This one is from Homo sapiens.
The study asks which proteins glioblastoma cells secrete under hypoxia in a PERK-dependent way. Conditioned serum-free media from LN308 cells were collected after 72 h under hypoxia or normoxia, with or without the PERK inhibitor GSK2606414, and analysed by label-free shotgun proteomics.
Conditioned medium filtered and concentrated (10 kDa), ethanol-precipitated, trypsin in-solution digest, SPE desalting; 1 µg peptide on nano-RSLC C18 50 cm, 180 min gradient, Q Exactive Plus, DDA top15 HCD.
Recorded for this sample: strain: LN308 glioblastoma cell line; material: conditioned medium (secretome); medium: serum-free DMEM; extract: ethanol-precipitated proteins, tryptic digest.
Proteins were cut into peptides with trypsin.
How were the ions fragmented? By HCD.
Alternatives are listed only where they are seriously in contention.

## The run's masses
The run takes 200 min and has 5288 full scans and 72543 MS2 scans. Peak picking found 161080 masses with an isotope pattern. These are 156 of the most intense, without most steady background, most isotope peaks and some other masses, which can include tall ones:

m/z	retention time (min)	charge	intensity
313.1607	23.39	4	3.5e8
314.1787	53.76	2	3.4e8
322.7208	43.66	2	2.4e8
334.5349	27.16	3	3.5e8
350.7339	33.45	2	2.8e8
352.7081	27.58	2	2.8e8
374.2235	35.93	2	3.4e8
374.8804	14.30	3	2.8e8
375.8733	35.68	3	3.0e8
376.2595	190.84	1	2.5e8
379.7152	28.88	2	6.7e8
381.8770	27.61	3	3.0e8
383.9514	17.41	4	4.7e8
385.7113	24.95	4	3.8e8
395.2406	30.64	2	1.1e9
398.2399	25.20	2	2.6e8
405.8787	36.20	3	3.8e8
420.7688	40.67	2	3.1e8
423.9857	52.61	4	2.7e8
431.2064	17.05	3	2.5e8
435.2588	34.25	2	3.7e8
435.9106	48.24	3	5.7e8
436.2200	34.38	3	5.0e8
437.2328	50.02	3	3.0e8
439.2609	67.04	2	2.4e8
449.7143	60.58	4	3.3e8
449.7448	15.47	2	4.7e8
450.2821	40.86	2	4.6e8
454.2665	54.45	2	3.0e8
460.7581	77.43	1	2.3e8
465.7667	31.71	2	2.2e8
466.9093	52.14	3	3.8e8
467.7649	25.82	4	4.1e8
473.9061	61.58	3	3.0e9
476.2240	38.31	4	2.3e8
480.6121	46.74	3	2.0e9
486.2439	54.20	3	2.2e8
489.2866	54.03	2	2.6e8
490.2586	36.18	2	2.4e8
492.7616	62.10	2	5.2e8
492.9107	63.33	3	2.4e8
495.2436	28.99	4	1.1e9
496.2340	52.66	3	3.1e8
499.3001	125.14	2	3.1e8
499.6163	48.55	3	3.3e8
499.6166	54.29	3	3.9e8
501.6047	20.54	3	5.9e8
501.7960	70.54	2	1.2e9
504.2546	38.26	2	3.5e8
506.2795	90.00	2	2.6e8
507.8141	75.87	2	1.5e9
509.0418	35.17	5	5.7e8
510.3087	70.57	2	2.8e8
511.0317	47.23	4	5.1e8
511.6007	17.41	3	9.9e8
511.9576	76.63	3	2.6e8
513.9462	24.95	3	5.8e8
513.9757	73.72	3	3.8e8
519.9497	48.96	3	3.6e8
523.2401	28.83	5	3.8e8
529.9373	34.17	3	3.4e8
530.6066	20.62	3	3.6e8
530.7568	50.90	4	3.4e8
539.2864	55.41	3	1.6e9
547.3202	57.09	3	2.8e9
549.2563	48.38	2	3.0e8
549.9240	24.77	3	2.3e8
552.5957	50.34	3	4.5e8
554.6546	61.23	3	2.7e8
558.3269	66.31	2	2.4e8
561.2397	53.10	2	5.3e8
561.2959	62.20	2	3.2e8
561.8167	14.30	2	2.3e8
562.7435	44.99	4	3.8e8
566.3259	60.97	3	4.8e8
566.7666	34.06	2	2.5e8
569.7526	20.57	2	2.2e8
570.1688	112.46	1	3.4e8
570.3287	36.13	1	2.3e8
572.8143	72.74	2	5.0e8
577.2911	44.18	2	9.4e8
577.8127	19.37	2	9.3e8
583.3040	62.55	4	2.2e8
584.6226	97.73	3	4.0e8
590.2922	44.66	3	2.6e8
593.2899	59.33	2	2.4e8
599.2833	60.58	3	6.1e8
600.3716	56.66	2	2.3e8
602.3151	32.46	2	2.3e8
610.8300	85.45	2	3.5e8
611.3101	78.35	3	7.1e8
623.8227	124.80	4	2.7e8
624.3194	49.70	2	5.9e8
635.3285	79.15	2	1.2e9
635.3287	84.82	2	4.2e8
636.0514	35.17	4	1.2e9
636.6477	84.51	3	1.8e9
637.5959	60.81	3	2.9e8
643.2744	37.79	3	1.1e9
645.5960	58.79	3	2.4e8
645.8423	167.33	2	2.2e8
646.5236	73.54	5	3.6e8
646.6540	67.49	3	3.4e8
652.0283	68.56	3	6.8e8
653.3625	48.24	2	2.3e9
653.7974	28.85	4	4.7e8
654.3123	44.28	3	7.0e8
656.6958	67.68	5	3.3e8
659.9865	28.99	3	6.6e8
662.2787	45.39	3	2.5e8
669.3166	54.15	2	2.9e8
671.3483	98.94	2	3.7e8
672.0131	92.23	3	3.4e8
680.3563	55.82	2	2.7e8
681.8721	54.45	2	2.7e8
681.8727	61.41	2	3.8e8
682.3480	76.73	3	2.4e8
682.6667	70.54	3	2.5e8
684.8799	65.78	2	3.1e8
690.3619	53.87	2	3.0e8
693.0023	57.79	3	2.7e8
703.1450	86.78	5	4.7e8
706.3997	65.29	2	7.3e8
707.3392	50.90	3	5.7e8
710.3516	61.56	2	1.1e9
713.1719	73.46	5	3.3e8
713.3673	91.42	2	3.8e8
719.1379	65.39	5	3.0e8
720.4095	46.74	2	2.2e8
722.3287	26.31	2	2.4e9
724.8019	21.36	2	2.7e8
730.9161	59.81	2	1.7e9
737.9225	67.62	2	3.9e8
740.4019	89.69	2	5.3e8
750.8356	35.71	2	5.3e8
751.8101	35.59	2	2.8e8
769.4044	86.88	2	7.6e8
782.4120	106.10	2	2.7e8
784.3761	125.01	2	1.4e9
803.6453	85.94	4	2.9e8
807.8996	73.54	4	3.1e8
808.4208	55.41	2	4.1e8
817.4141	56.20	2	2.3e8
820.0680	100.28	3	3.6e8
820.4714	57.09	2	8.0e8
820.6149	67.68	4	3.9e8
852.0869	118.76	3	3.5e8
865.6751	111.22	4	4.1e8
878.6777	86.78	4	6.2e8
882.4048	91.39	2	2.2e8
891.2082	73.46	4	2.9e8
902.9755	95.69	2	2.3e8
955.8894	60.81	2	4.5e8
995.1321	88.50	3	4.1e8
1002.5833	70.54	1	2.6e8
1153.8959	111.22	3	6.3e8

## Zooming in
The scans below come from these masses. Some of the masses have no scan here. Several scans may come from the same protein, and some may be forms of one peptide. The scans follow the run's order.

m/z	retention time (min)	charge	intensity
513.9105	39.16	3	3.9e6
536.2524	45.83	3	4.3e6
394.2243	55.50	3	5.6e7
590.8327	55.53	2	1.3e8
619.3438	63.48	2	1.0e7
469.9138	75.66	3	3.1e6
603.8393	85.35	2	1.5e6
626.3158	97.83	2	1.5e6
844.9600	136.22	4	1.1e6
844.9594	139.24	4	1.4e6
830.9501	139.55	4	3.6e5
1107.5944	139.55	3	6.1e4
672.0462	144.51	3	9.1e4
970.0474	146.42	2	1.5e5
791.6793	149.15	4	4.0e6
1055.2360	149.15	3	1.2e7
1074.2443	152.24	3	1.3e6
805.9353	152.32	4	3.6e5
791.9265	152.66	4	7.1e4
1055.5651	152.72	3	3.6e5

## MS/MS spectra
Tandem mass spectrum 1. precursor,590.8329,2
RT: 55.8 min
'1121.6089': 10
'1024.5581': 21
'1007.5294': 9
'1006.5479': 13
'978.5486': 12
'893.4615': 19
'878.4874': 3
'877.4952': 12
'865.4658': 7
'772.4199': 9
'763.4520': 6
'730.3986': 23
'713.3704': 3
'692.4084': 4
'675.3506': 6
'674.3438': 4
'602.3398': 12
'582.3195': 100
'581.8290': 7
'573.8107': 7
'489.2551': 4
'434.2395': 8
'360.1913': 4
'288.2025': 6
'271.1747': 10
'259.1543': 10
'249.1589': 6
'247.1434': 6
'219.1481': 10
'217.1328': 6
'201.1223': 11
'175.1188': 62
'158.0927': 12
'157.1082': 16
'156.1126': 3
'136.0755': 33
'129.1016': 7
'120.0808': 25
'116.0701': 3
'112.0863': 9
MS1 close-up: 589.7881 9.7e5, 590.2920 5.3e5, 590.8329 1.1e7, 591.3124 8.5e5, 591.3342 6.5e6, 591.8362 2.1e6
Proposed peptides: {"RFNALQYLR": "99%"}
Peak assignments:
  582.3195 precursor-NH3^2
  175.1188 y1
  136.0755 imm Y
  120.0808 imm F
  730.3986 b6
  1024.5581 y8
  893.4615 b7
  157.1082 y1-H2O
  1006.5479 b8
  602.3398 b5
  978.5486 a8
  158.0927 y1-NH3
  877.4952 y7
  271.1747 y2-NH3
  112.0863 imm R-NH3
  1007.5294 y8-NH3
  434.2395 y3-NH3
  865.4658 a7
  581.8290 precursor-H2O^2
  288.2025 y2
  763.4520 y6
  692.4084 y5
  489.2551 b4
  713.3704 b6-NH3

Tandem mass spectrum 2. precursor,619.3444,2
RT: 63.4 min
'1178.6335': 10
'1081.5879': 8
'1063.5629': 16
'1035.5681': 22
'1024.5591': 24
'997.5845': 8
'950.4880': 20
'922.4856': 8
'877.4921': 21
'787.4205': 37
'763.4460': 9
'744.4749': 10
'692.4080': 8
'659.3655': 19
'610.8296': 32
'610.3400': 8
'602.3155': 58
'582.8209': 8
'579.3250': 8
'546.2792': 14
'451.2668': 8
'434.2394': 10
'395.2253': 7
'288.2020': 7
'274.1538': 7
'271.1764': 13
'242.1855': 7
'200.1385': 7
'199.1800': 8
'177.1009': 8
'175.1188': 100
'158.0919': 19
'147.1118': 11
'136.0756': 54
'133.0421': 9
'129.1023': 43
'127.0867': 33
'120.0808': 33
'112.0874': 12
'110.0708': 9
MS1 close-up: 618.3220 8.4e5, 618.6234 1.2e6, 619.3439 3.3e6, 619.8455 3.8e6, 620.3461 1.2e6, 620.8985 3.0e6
Relative to scan 1, the neutral mass is about 57.02 Da heavier. Recurring here: scan 1's y1, y2, y5, y6, y7 and y8. Moved by the same mass: that scan's b4 to 546.2792, b5 to 659.3655, b6 to 787.4205, b7 to 950.4880, b8 to 1063.5629.
Proposed peptides: {"[+57.0215]-RFNALQYLR": "65%"}
Peak assignments:
  175.1188 y1
  136.0756 imm Y
  787.4205 b6
  120.0808 imm F
  610.8296 precursor-NH3^2
  1024.5591 y8
  1035.5681 a8
  877.4921 y7
  950.4880 b7
  659.3655 b5
  158.0919 y1-NH3
  1063.5629 b8
  546.2792 b4
  271.1764 y2-NH3
  112.0874 imm R-NH3
  434.2394 y3-NH3
  763.4460 y6
  610.3400 precursor-H2O^2
  922.4856 a7
  579.3250 y4
  692.4080 y5
  451.2668 y3
  288.2020 y2

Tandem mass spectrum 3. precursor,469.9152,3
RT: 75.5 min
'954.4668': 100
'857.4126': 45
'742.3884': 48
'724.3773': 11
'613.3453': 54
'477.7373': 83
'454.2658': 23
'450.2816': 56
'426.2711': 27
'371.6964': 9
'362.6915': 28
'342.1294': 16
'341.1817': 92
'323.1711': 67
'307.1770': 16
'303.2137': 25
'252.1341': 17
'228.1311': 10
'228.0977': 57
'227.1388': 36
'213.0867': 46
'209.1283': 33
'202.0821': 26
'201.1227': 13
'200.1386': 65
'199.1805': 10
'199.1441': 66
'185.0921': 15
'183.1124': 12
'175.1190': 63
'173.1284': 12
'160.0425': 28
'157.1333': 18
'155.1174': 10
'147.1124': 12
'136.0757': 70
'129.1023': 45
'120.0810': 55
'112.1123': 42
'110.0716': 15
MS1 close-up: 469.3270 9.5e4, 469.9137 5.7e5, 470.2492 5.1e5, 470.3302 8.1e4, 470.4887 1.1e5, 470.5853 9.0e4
Proposed peptides: {"[+26.0157]-ISNIPDEYFKR": "90%"}
Peak assignments:
  954.4668 y7
  341.1817 b3
  477.7373 y7^2
  136.0757 imm Y
  323.1711 b3-H2O
  199.1441 a2
  175.1190 y1
  450.2816 y3
  120.0810 imm F
  613.3453 y4
  742.3884 y5
  213.0867 int. PD
  857.4126 y6
  112.1123 a1
  227.1388 b2
  209.1283 b2-H2O
  362.6915 y5-H2O^2
  426.2711 a4
  202.0821 int. SN
  303.2137 y2
  454.2658 b4
  307.1770 y4^2
  342.1294 int. PDE
  185.0921 int. PD-CO
  724.3773 y5-H2O
  371.6964 y5^2

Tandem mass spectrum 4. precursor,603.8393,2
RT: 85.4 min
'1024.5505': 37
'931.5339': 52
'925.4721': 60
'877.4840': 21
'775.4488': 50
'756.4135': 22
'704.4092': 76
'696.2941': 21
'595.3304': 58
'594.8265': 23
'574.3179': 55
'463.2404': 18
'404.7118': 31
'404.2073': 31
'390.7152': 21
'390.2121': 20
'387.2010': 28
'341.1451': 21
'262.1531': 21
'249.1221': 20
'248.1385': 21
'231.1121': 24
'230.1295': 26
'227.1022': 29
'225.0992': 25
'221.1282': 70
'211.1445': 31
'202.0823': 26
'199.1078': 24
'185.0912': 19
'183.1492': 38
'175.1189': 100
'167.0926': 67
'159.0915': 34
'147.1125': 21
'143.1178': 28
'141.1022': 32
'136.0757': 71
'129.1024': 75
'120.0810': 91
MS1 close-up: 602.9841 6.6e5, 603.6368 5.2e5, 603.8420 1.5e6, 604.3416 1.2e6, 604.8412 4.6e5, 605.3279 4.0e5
Proposed peptides: {"[+26.0157]-RFNALQYLR": "35%"}
Peak assignments:
  175.1189 y1
  120.0810 imm F
  136.0757 imm Y
  595.3304 precursor-NH3^2
  1024.5505 y8
  594.8265 precursor-H2O^2
  756.4135 b6
  877.4840 y7

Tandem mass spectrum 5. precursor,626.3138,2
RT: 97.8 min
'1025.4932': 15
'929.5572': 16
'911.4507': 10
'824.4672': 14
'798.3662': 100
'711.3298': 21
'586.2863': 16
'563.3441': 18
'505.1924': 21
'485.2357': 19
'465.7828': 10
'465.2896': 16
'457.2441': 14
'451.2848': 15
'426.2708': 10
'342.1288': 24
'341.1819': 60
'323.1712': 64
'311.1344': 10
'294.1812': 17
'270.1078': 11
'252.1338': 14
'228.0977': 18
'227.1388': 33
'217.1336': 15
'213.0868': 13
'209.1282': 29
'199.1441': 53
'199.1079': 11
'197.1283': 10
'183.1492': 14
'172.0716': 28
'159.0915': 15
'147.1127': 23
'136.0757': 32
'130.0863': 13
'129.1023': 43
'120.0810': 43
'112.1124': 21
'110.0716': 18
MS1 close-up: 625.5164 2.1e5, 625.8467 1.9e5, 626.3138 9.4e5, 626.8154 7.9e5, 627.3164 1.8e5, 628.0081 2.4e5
Against scan 3, the neutral mass is about 156.11 Da lighter. Shared peaks include that scan's b2 and b3. Moved by the same mass: that scan's y4 to 457.2441 (y3 here), y5 to 586.2863 (y4 here), y7 to 798.3662 (y6 here).
Proposed peptides: {"[+26.0157]-ISNIPDEYFK": "90%"}
Peak assignments:
  798.3662 y6
  323.1712 b3-H2O
  341.1819 b3
  199.1441 a2
  129.1023 y1-H2O
  120.0810 imm F
  227.1388 b2
  136.0757 imm Y
  209.1282 b2-H2O
  342.1288 int. PDE
  147.1127 y1
  112.1124 a1
  505.1924 int. PDEY
  294.1812 y2
  586.2863 y4
  1025.4932 y8
  457.2441 y3
  130.0863 y1-NH3
  213.0868 int. PD
  911.4507 y7

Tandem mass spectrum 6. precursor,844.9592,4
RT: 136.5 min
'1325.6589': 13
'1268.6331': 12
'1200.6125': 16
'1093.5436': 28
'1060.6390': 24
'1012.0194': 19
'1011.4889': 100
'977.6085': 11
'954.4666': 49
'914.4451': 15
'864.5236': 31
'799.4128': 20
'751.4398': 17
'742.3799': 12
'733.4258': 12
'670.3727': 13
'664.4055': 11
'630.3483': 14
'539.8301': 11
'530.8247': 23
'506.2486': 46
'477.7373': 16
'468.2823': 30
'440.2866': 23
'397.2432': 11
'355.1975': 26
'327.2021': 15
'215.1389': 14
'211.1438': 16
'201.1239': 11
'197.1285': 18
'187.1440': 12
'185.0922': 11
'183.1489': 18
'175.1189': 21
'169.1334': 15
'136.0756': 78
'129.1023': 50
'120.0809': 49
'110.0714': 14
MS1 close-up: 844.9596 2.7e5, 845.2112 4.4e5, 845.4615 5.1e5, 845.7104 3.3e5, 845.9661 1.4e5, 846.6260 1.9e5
Proposed peptides: {"LPSGLPVSLLTLYLDNNKISNIPDEYFK[+57.0215]R": "70%"}
Peak assignments:
  1011.4889 y7
  136.0756 imm Y
  120.0809 imm F
  506.2486 y7^2
  864.5236 b9
  468.2823 b5
  1093.5436 y17^2
  355.1975 b4
  1060.6390 b11-H2O
  440.2866 a5
  175.1189 y1
  799.4128 y5
  1012.0194 y16^2
  197.1285 int. PV
  183.1489 a2
  751.4398 b8
  211.1438 b2
  1200.6125 y19^2
  169.1334 int. PV-CO
  914.4451 y6
  327.2021 a4
  215.1389 int. LT
  670.3727 y4
  1325.6589 y10
  733.4258 b8-H2O
  187.1440 int. LT-CO
  977.6085 b10
  664.4055 b7
  397.2432 int. LPVS
  185.0922 int. PS
  201.1239 int. SL

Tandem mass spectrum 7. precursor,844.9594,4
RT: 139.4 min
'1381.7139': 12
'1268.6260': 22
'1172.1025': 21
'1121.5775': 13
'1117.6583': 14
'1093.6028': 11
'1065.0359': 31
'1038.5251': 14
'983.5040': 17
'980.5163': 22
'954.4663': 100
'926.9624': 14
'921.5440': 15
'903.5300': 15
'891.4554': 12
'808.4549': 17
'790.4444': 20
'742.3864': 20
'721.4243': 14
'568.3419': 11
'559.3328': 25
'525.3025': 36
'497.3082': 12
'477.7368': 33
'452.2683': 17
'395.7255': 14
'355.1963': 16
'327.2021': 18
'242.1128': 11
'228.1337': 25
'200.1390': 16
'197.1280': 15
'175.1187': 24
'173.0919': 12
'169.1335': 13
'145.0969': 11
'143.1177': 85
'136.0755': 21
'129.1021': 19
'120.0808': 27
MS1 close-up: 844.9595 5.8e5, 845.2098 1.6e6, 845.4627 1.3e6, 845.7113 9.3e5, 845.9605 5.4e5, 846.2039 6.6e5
Compared with scan 3, the neutral mass is about 1969.08 Da heavier. The peaks in common include that scan's y1, y5, y7 and y7^2.
Proposed peptides: {"[+57.0215]-LPSGLPVSLLTLYLDNNKISNIPDEYFKR": "75%"}
Peak assignments:
  954.4663 y7
  143.1177 a1
  525.3025 b5
  477.7368 y7^2
  1065.0359 y17^2
  120.0808 imm F
  228.1337 int. NI
  175.1187 y1
  1268.6260 y10
  136.0755 imm Y
  1172.1025 y19^2
  742.3864 y5
  790.4444 b8-H2O
  327.2021 a3
  808.4549 b8
  983.5040 y16^2
  200.1390 int. NI-CO
  355.1963 b3
  903.5300 b9-H2O
  921.5440 b9
  197.1280 int. PV
  926.9624 y15^2
  721.4243 b7
  1117.6583 b11-H2O
  169.1335 int. PV-CO
  1121.5775 y18^2
  497.3082 a5
  1381.7139 y11
  242.1128 int. PSG

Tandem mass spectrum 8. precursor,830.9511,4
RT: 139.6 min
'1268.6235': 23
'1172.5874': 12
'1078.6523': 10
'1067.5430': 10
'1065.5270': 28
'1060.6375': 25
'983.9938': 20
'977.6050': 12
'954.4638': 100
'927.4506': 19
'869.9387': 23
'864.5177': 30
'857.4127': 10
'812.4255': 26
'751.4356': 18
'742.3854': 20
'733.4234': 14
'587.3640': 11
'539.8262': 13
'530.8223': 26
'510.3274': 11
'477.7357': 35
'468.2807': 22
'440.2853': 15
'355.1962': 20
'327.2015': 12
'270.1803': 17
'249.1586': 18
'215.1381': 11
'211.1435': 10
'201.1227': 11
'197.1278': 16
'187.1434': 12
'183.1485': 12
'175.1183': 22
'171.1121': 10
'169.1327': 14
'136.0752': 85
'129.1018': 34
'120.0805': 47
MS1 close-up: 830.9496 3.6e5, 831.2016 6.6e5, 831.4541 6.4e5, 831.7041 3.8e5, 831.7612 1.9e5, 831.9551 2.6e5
Relative to scan 3, this peptide measures about 1913.05 Da heavier. The peaks in common include that scan's y1, y5, y6, y7 and y7^2.
Proposed peptides: {"LPSGLPVSLLTLYLDN[+0.9840]NKISNIPDEYFKR": "85%", "LPSGLPVSLLTLYLDNN[+0.9840]KISNIPDEYFKR": "10%"}
Peak assignments (first sequence):
  954.4638 y7
  136.0752 imm Y
  120.0805 imm F
  477.7357 y7^2
  864.5177 b9
  1065.5270 y17^2
  812.4255 y13^2
  1060.6375 b11-H2O
  869.9387 y14^2
  1268.6235 y10
  175.1183 y1
  468.2807 b5
  355.1962 b4
  983.9938 y16^2
  742.3854 y5
  927.4506 y15^2
  751.4356 b8
  270.1803 a3
  197.1278 int. PV
  440.2853 a5
  169.1327 int. PV-CO
  733.4234 b8-H2O
  187.1434 int. LT-CO
  183.1485 a2
  327.2015 a4
  977.6050 b10
  1172.5874 y19^2
  215.1381 int. LT
  201.1227 int. SL
  510.3274 int. PVSLL
  211.1435 b2
  1067.5430 y8
  171.1121 int. GL
  1078.6523 b11
  857.4127 y6

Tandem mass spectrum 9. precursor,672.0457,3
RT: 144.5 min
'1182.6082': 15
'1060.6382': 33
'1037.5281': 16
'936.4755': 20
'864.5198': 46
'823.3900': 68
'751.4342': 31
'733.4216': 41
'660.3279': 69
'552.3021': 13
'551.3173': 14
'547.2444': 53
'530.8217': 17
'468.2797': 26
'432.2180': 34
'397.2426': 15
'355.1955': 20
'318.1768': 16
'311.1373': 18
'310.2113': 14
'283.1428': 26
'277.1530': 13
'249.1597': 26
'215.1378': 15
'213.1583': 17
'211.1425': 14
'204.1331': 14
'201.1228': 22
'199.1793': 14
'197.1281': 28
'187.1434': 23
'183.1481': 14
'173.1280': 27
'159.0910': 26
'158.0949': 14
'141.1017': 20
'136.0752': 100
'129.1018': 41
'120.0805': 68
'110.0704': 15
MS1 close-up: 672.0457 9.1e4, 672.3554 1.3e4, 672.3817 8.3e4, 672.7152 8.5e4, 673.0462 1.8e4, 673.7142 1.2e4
Proposed peptides: not identified

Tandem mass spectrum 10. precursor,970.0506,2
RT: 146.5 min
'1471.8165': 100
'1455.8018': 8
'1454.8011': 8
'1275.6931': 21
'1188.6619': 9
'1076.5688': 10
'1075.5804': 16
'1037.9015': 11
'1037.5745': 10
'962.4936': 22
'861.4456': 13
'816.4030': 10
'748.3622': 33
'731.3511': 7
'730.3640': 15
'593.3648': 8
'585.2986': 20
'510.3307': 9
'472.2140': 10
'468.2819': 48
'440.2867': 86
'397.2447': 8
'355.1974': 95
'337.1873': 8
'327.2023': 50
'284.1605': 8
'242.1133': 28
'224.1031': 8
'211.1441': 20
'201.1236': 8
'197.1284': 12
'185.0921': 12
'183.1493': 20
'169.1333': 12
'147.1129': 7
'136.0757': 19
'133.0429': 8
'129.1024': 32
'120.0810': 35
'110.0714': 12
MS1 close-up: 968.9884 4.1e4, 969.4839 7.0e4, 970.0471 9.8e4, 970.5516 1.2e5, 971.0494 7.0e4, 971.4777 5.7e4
Against scan 8, this peptide measures about 1381.69 Da lighter. The peaks in common include that scan's b2, b4 and b5.
Proposed peptides: {"LPSGLPVSLLTLYLD[-18.0106]NNK": "85%"}
Peak assignments:
  1471.8165 y13
  355.1974 b4
  440.2867 a5
  327.2023 a4
  468.2819 b5
  748.3622 y6
  129.1024 y1-H2O
  242.1133 int. PSG
  962.4936 y8
  1275.6931 y11
  585.2986 y5
  211.1441 b2
  183.1493 a2
  136.0757 imm Y
  1075.5804 y9
  861.4456 y7
  185.0921 int. PS
  169.1333 int. PV-CO
  197.1284 int. PV
  472.2140 y4
  1188.6619 y10
  510.3307 int. PVSLL
  201.1236 int. SL
  1455.8018 y13-NH3 isotope
  284.1605 int. PVS
  224.1031 int. PSG-H2O
  337.1873 b4-H2O
  397.2447 int. LPVS
  1454.8011 y13-NH3
  147.1129 y1

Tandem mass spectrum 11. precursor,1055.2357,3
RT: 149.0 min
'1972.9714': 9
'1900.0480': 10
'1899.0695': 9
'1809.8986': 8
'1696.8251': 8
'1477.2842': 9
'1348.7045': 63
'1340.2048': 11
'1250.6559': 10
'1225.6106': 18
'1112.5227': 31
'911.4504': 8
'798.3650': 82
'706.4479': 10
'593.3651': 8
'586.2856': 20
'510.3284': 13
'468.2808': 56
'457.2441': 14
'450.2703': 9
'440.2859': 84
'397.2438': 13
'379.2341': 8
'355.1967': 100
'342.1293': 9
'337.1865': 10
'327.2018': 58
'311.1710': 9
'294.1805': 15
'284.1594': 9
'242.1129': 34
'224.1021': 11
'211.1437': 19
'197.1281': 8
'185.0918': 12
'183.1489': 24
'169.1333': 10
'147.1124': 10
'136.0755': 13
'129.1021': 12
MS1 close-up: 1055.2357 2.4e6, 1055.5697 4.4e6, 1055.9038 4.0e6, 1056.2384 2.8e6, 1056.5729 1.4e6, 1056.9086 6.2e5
Against scan 8, this peptide measures about 157.09 Da lighter. Recurring here: scan 8's b2, b4 and b5.
Proposed peptides: {"LPSGLPVSLLTLYLDNNKISNIPDEYFK": "99%"}
Peak assignments:
  355.1967 b4
  440.2859 a5
  798.3650 y6
  1348.7045 y23^2
  327.2018 a4
  468.2808 b5
  242.1129 int. PSG
  1112.5227 y9
  183.1489 a2
  586.2856 y4
  211.1437 b2
  1225.6106 y10
  294.1805 y2
  457.2441 y3
  397.2438 int. LPVS
  136.0755 imm Y
  510.3284 int. PVSLL
  185.0918 int. PS
  129.1021 y1-H2O
  224.1021 int. PSG-H2O
  1340.2048 y23-NH3^2
  169.1333 int. PV-CO
  337.1865 b4-H2O
  147.1124 y1
  1250.6559 y21^2
  1972.9714 y16
  450.2703 b5-H2O
  342.1293 int. PDE
  284.1594 int. PVS
  1477.2842 y26^2
  911.4504 y7
  197.1281 int. PV
  1696.8251 y14
  1809.8986 y15

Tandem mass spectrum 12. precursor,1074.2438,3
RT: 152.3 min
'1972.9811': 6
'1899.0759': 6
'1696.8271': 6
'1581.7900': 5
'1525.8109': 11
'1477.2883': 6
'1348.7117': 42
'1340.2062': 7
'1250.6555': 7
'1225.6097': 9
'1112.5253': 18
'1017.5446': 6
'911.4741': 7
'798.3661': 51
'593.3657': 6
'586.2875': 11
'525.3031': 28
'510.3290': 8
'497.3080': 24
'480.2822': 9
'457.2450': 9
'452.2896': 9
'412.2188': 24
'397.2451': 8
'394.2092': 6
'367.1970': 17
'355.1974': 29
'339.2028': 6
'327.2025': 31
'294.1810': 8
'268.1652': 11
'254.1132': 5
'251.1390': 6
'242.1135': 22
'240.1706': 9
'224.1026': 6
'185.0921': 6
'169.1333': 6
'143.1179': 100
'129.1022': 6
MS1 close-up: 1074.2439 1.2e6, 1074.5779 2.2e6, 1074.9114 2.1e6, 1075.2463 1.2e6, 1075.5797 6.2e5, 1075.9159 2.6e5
Against scan 11, this peptide measures about 57.02 Da heavier. Recurring here: that scan's y6, y9, y10, y14, y16, y21^2, y23^2 and y26^2. Moved by the same mass: scan 11's b2 to 268.1652, b4 to 412.2188, b5 to 525.3031.
Proposed peptides: {"[+57.0215]-LPSGLPVSLLTLYLDNNKISNIPDEYFK": "85%"}
Peak assignments:
  143.1179 a1
  798.3661 y6
  1348.7117 y23^2
  327.2025 a3
  355.1974 b3
  525.3031 b5
  412.2188 b4
  497.3080 a5
  242.1135 int. PSG
  1112.5253 y9
  586.2875 y4
  268.1652 b2
  1525.8109 y27^2
  1225.6097 y10
  240.1706 a2
  457.2450 y3
  294.1810 y2
  510.3290 int. PVSLL
  397.2451 int. LPVS
  1250.6555 y21^2
  1340.2062 y23-NH3^2
  394.2092 b4-H2O
  1972.9811 y16
  1477.2883 y26^2
  185.0921 int. PS
  1696.8271 y14
  1017.5446 y27^3
  224.1026 int. PSG-H2O
  129.1022 y1-H2O
  1581.7900 y13

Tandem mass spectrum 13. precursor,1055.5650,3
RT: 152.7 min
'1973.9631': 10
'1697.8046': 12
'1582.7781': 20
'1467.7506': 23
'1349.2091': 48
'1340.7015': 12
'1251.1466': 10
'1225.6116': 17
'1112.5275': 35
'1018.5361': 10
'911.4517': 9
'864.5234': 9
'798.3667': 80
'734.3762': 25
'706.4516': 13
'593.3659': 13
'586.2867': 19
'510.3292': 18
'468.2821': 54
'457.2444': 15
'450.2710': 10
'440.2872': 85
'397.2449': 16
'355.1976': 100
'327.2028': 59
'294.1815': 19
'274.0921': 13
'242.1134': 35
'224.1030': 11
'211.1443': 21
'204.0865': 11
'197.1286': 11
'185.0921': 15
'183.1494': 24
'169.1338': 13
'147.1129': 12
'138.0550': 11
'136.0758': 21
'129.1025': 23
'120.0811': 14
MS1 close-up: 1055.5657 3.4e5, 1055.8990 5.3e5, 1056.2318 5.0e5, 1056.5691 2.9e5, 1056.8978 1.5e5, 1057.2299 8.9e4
Relative to scan 11, the neutral mass is about 0.99 Da heavier. Recurring here: scan 11's y1, y2, y3, y4, y6, y7, y9 and y10. Moved by the same mass, divided by the ion's charge: scan 11's y14 to 1697.8046, y16 to 1973.9631, y21^2 to 1251.1466, y23^2 to 1349.2091.
Proposed peptides: {"LPSGLPVSLLTLYLDN[+0.9840]NKISNIPDEYFK": "98%"}
Peak assignments:
  355.1976 b4
  440.2872 a5
  798.3667 y6
  327.2028 a4
  468.2821 b5
  1349.2091 y23^2
  1112.5275 y9
  242.1134 int. PSG
  734.3762 y12^2
  183.1494 a2
  129.1025 y1-H2O
  1467.7506 y12
  136.0758 imm Y
  211.1443 b2
  1582.7781 y13
  294.1815 y2
  586.2867 y4
  510.3292 int. PVSLL
  1225.6116 y10
  397.2449 int. LPVS
  457.2444 y3
  185.0921 int. PS
  120.0811 imm F
  169.1338 int. PV-CO
  1340.7015 y23-NH3^2
  147.1129 y1
  1697.8046 y14
  224.1030 int. PSG-H2O
  197.1286 int. PV
  1973.9631 y16
  450.2710 b5-H2O
  1251.1466 y21^2
  911.4517 y7
  864.5234 b9

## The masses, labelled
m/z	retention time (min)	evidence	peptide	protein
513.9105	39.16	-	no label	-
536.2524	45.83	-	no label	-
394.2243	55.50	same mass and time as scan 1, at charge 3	RFNALQYLR	LUM
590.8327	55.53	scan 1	RFNALQYLR	LUM
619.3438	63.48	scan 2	[+57.0215]-RFNALQYLR (uncertain)	LUM, if the peptide is right
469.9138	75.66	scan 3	[+26.0157]-ISNIPDEYFKR	LUM
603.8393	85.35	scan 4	[+26.0157]-RFNALQYLR (only a guess)	LUM, if the peptide is right
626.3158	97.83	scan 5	[+26.0157]-ISNIPDEYFK	LUM
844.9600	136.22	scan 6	LPSGLPVSLLTLYLDNNKISNIPDEYFK[+57.0215]R (uncertain)	LUM, if the peptide is right
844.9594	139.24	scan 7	[+57.0215]-LPSGLPVSLLTLYLDNNKISNIPDEYFKR (uncertain)	LUM, if the peptide is right
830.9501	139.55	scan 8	LPSGLPVSLLTLYLDN[+0.9840]NKISNIPDEYFKR (site uncertain)	LUM
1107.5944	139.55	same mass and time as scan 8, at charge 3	LPSGLPVSLLTLYLDN[+0.9840]NKISNIPDEYFKR (site uncertain)	LUM
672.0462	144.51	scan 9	no label	-
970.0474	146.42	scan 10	LPSGLPVSLLTLYLD[-18.0106]NNK	LUM
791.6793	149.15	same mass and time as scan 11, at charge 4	LPSGLPVSLLTLYLDNNKISNIPDEYFK	LUM
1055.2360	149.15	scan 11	LPSGLPVSLLTLYLDNNKISNIPDEYFK	LUM
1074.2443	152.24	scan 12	[+57.0215]-LPSGLPVSLLTLYLDNNKISNIPDEYFK	LUM
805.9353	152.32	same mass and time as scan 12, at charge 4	[+57.0215]-LPSGLPVSLLTLYLDNNKISNIPDEYFK	LUM
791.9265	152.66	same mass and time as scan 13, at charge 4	LPSGLPVSLLTLYLDN[+0.9840]NKISNIPDEYFK	LUM
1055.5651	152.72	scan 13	LPSGLPVSLLTLYLDN[+0.9840]NKISNIPDEYFK	LUM

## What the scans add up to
- Scans 1, 3, 5, 8, 10, 11, 12 and 13: 6 peptides of Lumican (LUM, P51884). These scans cover residues 199-235 of its 338 residues. Scans 2, 4, 6 and 7 may belong here too.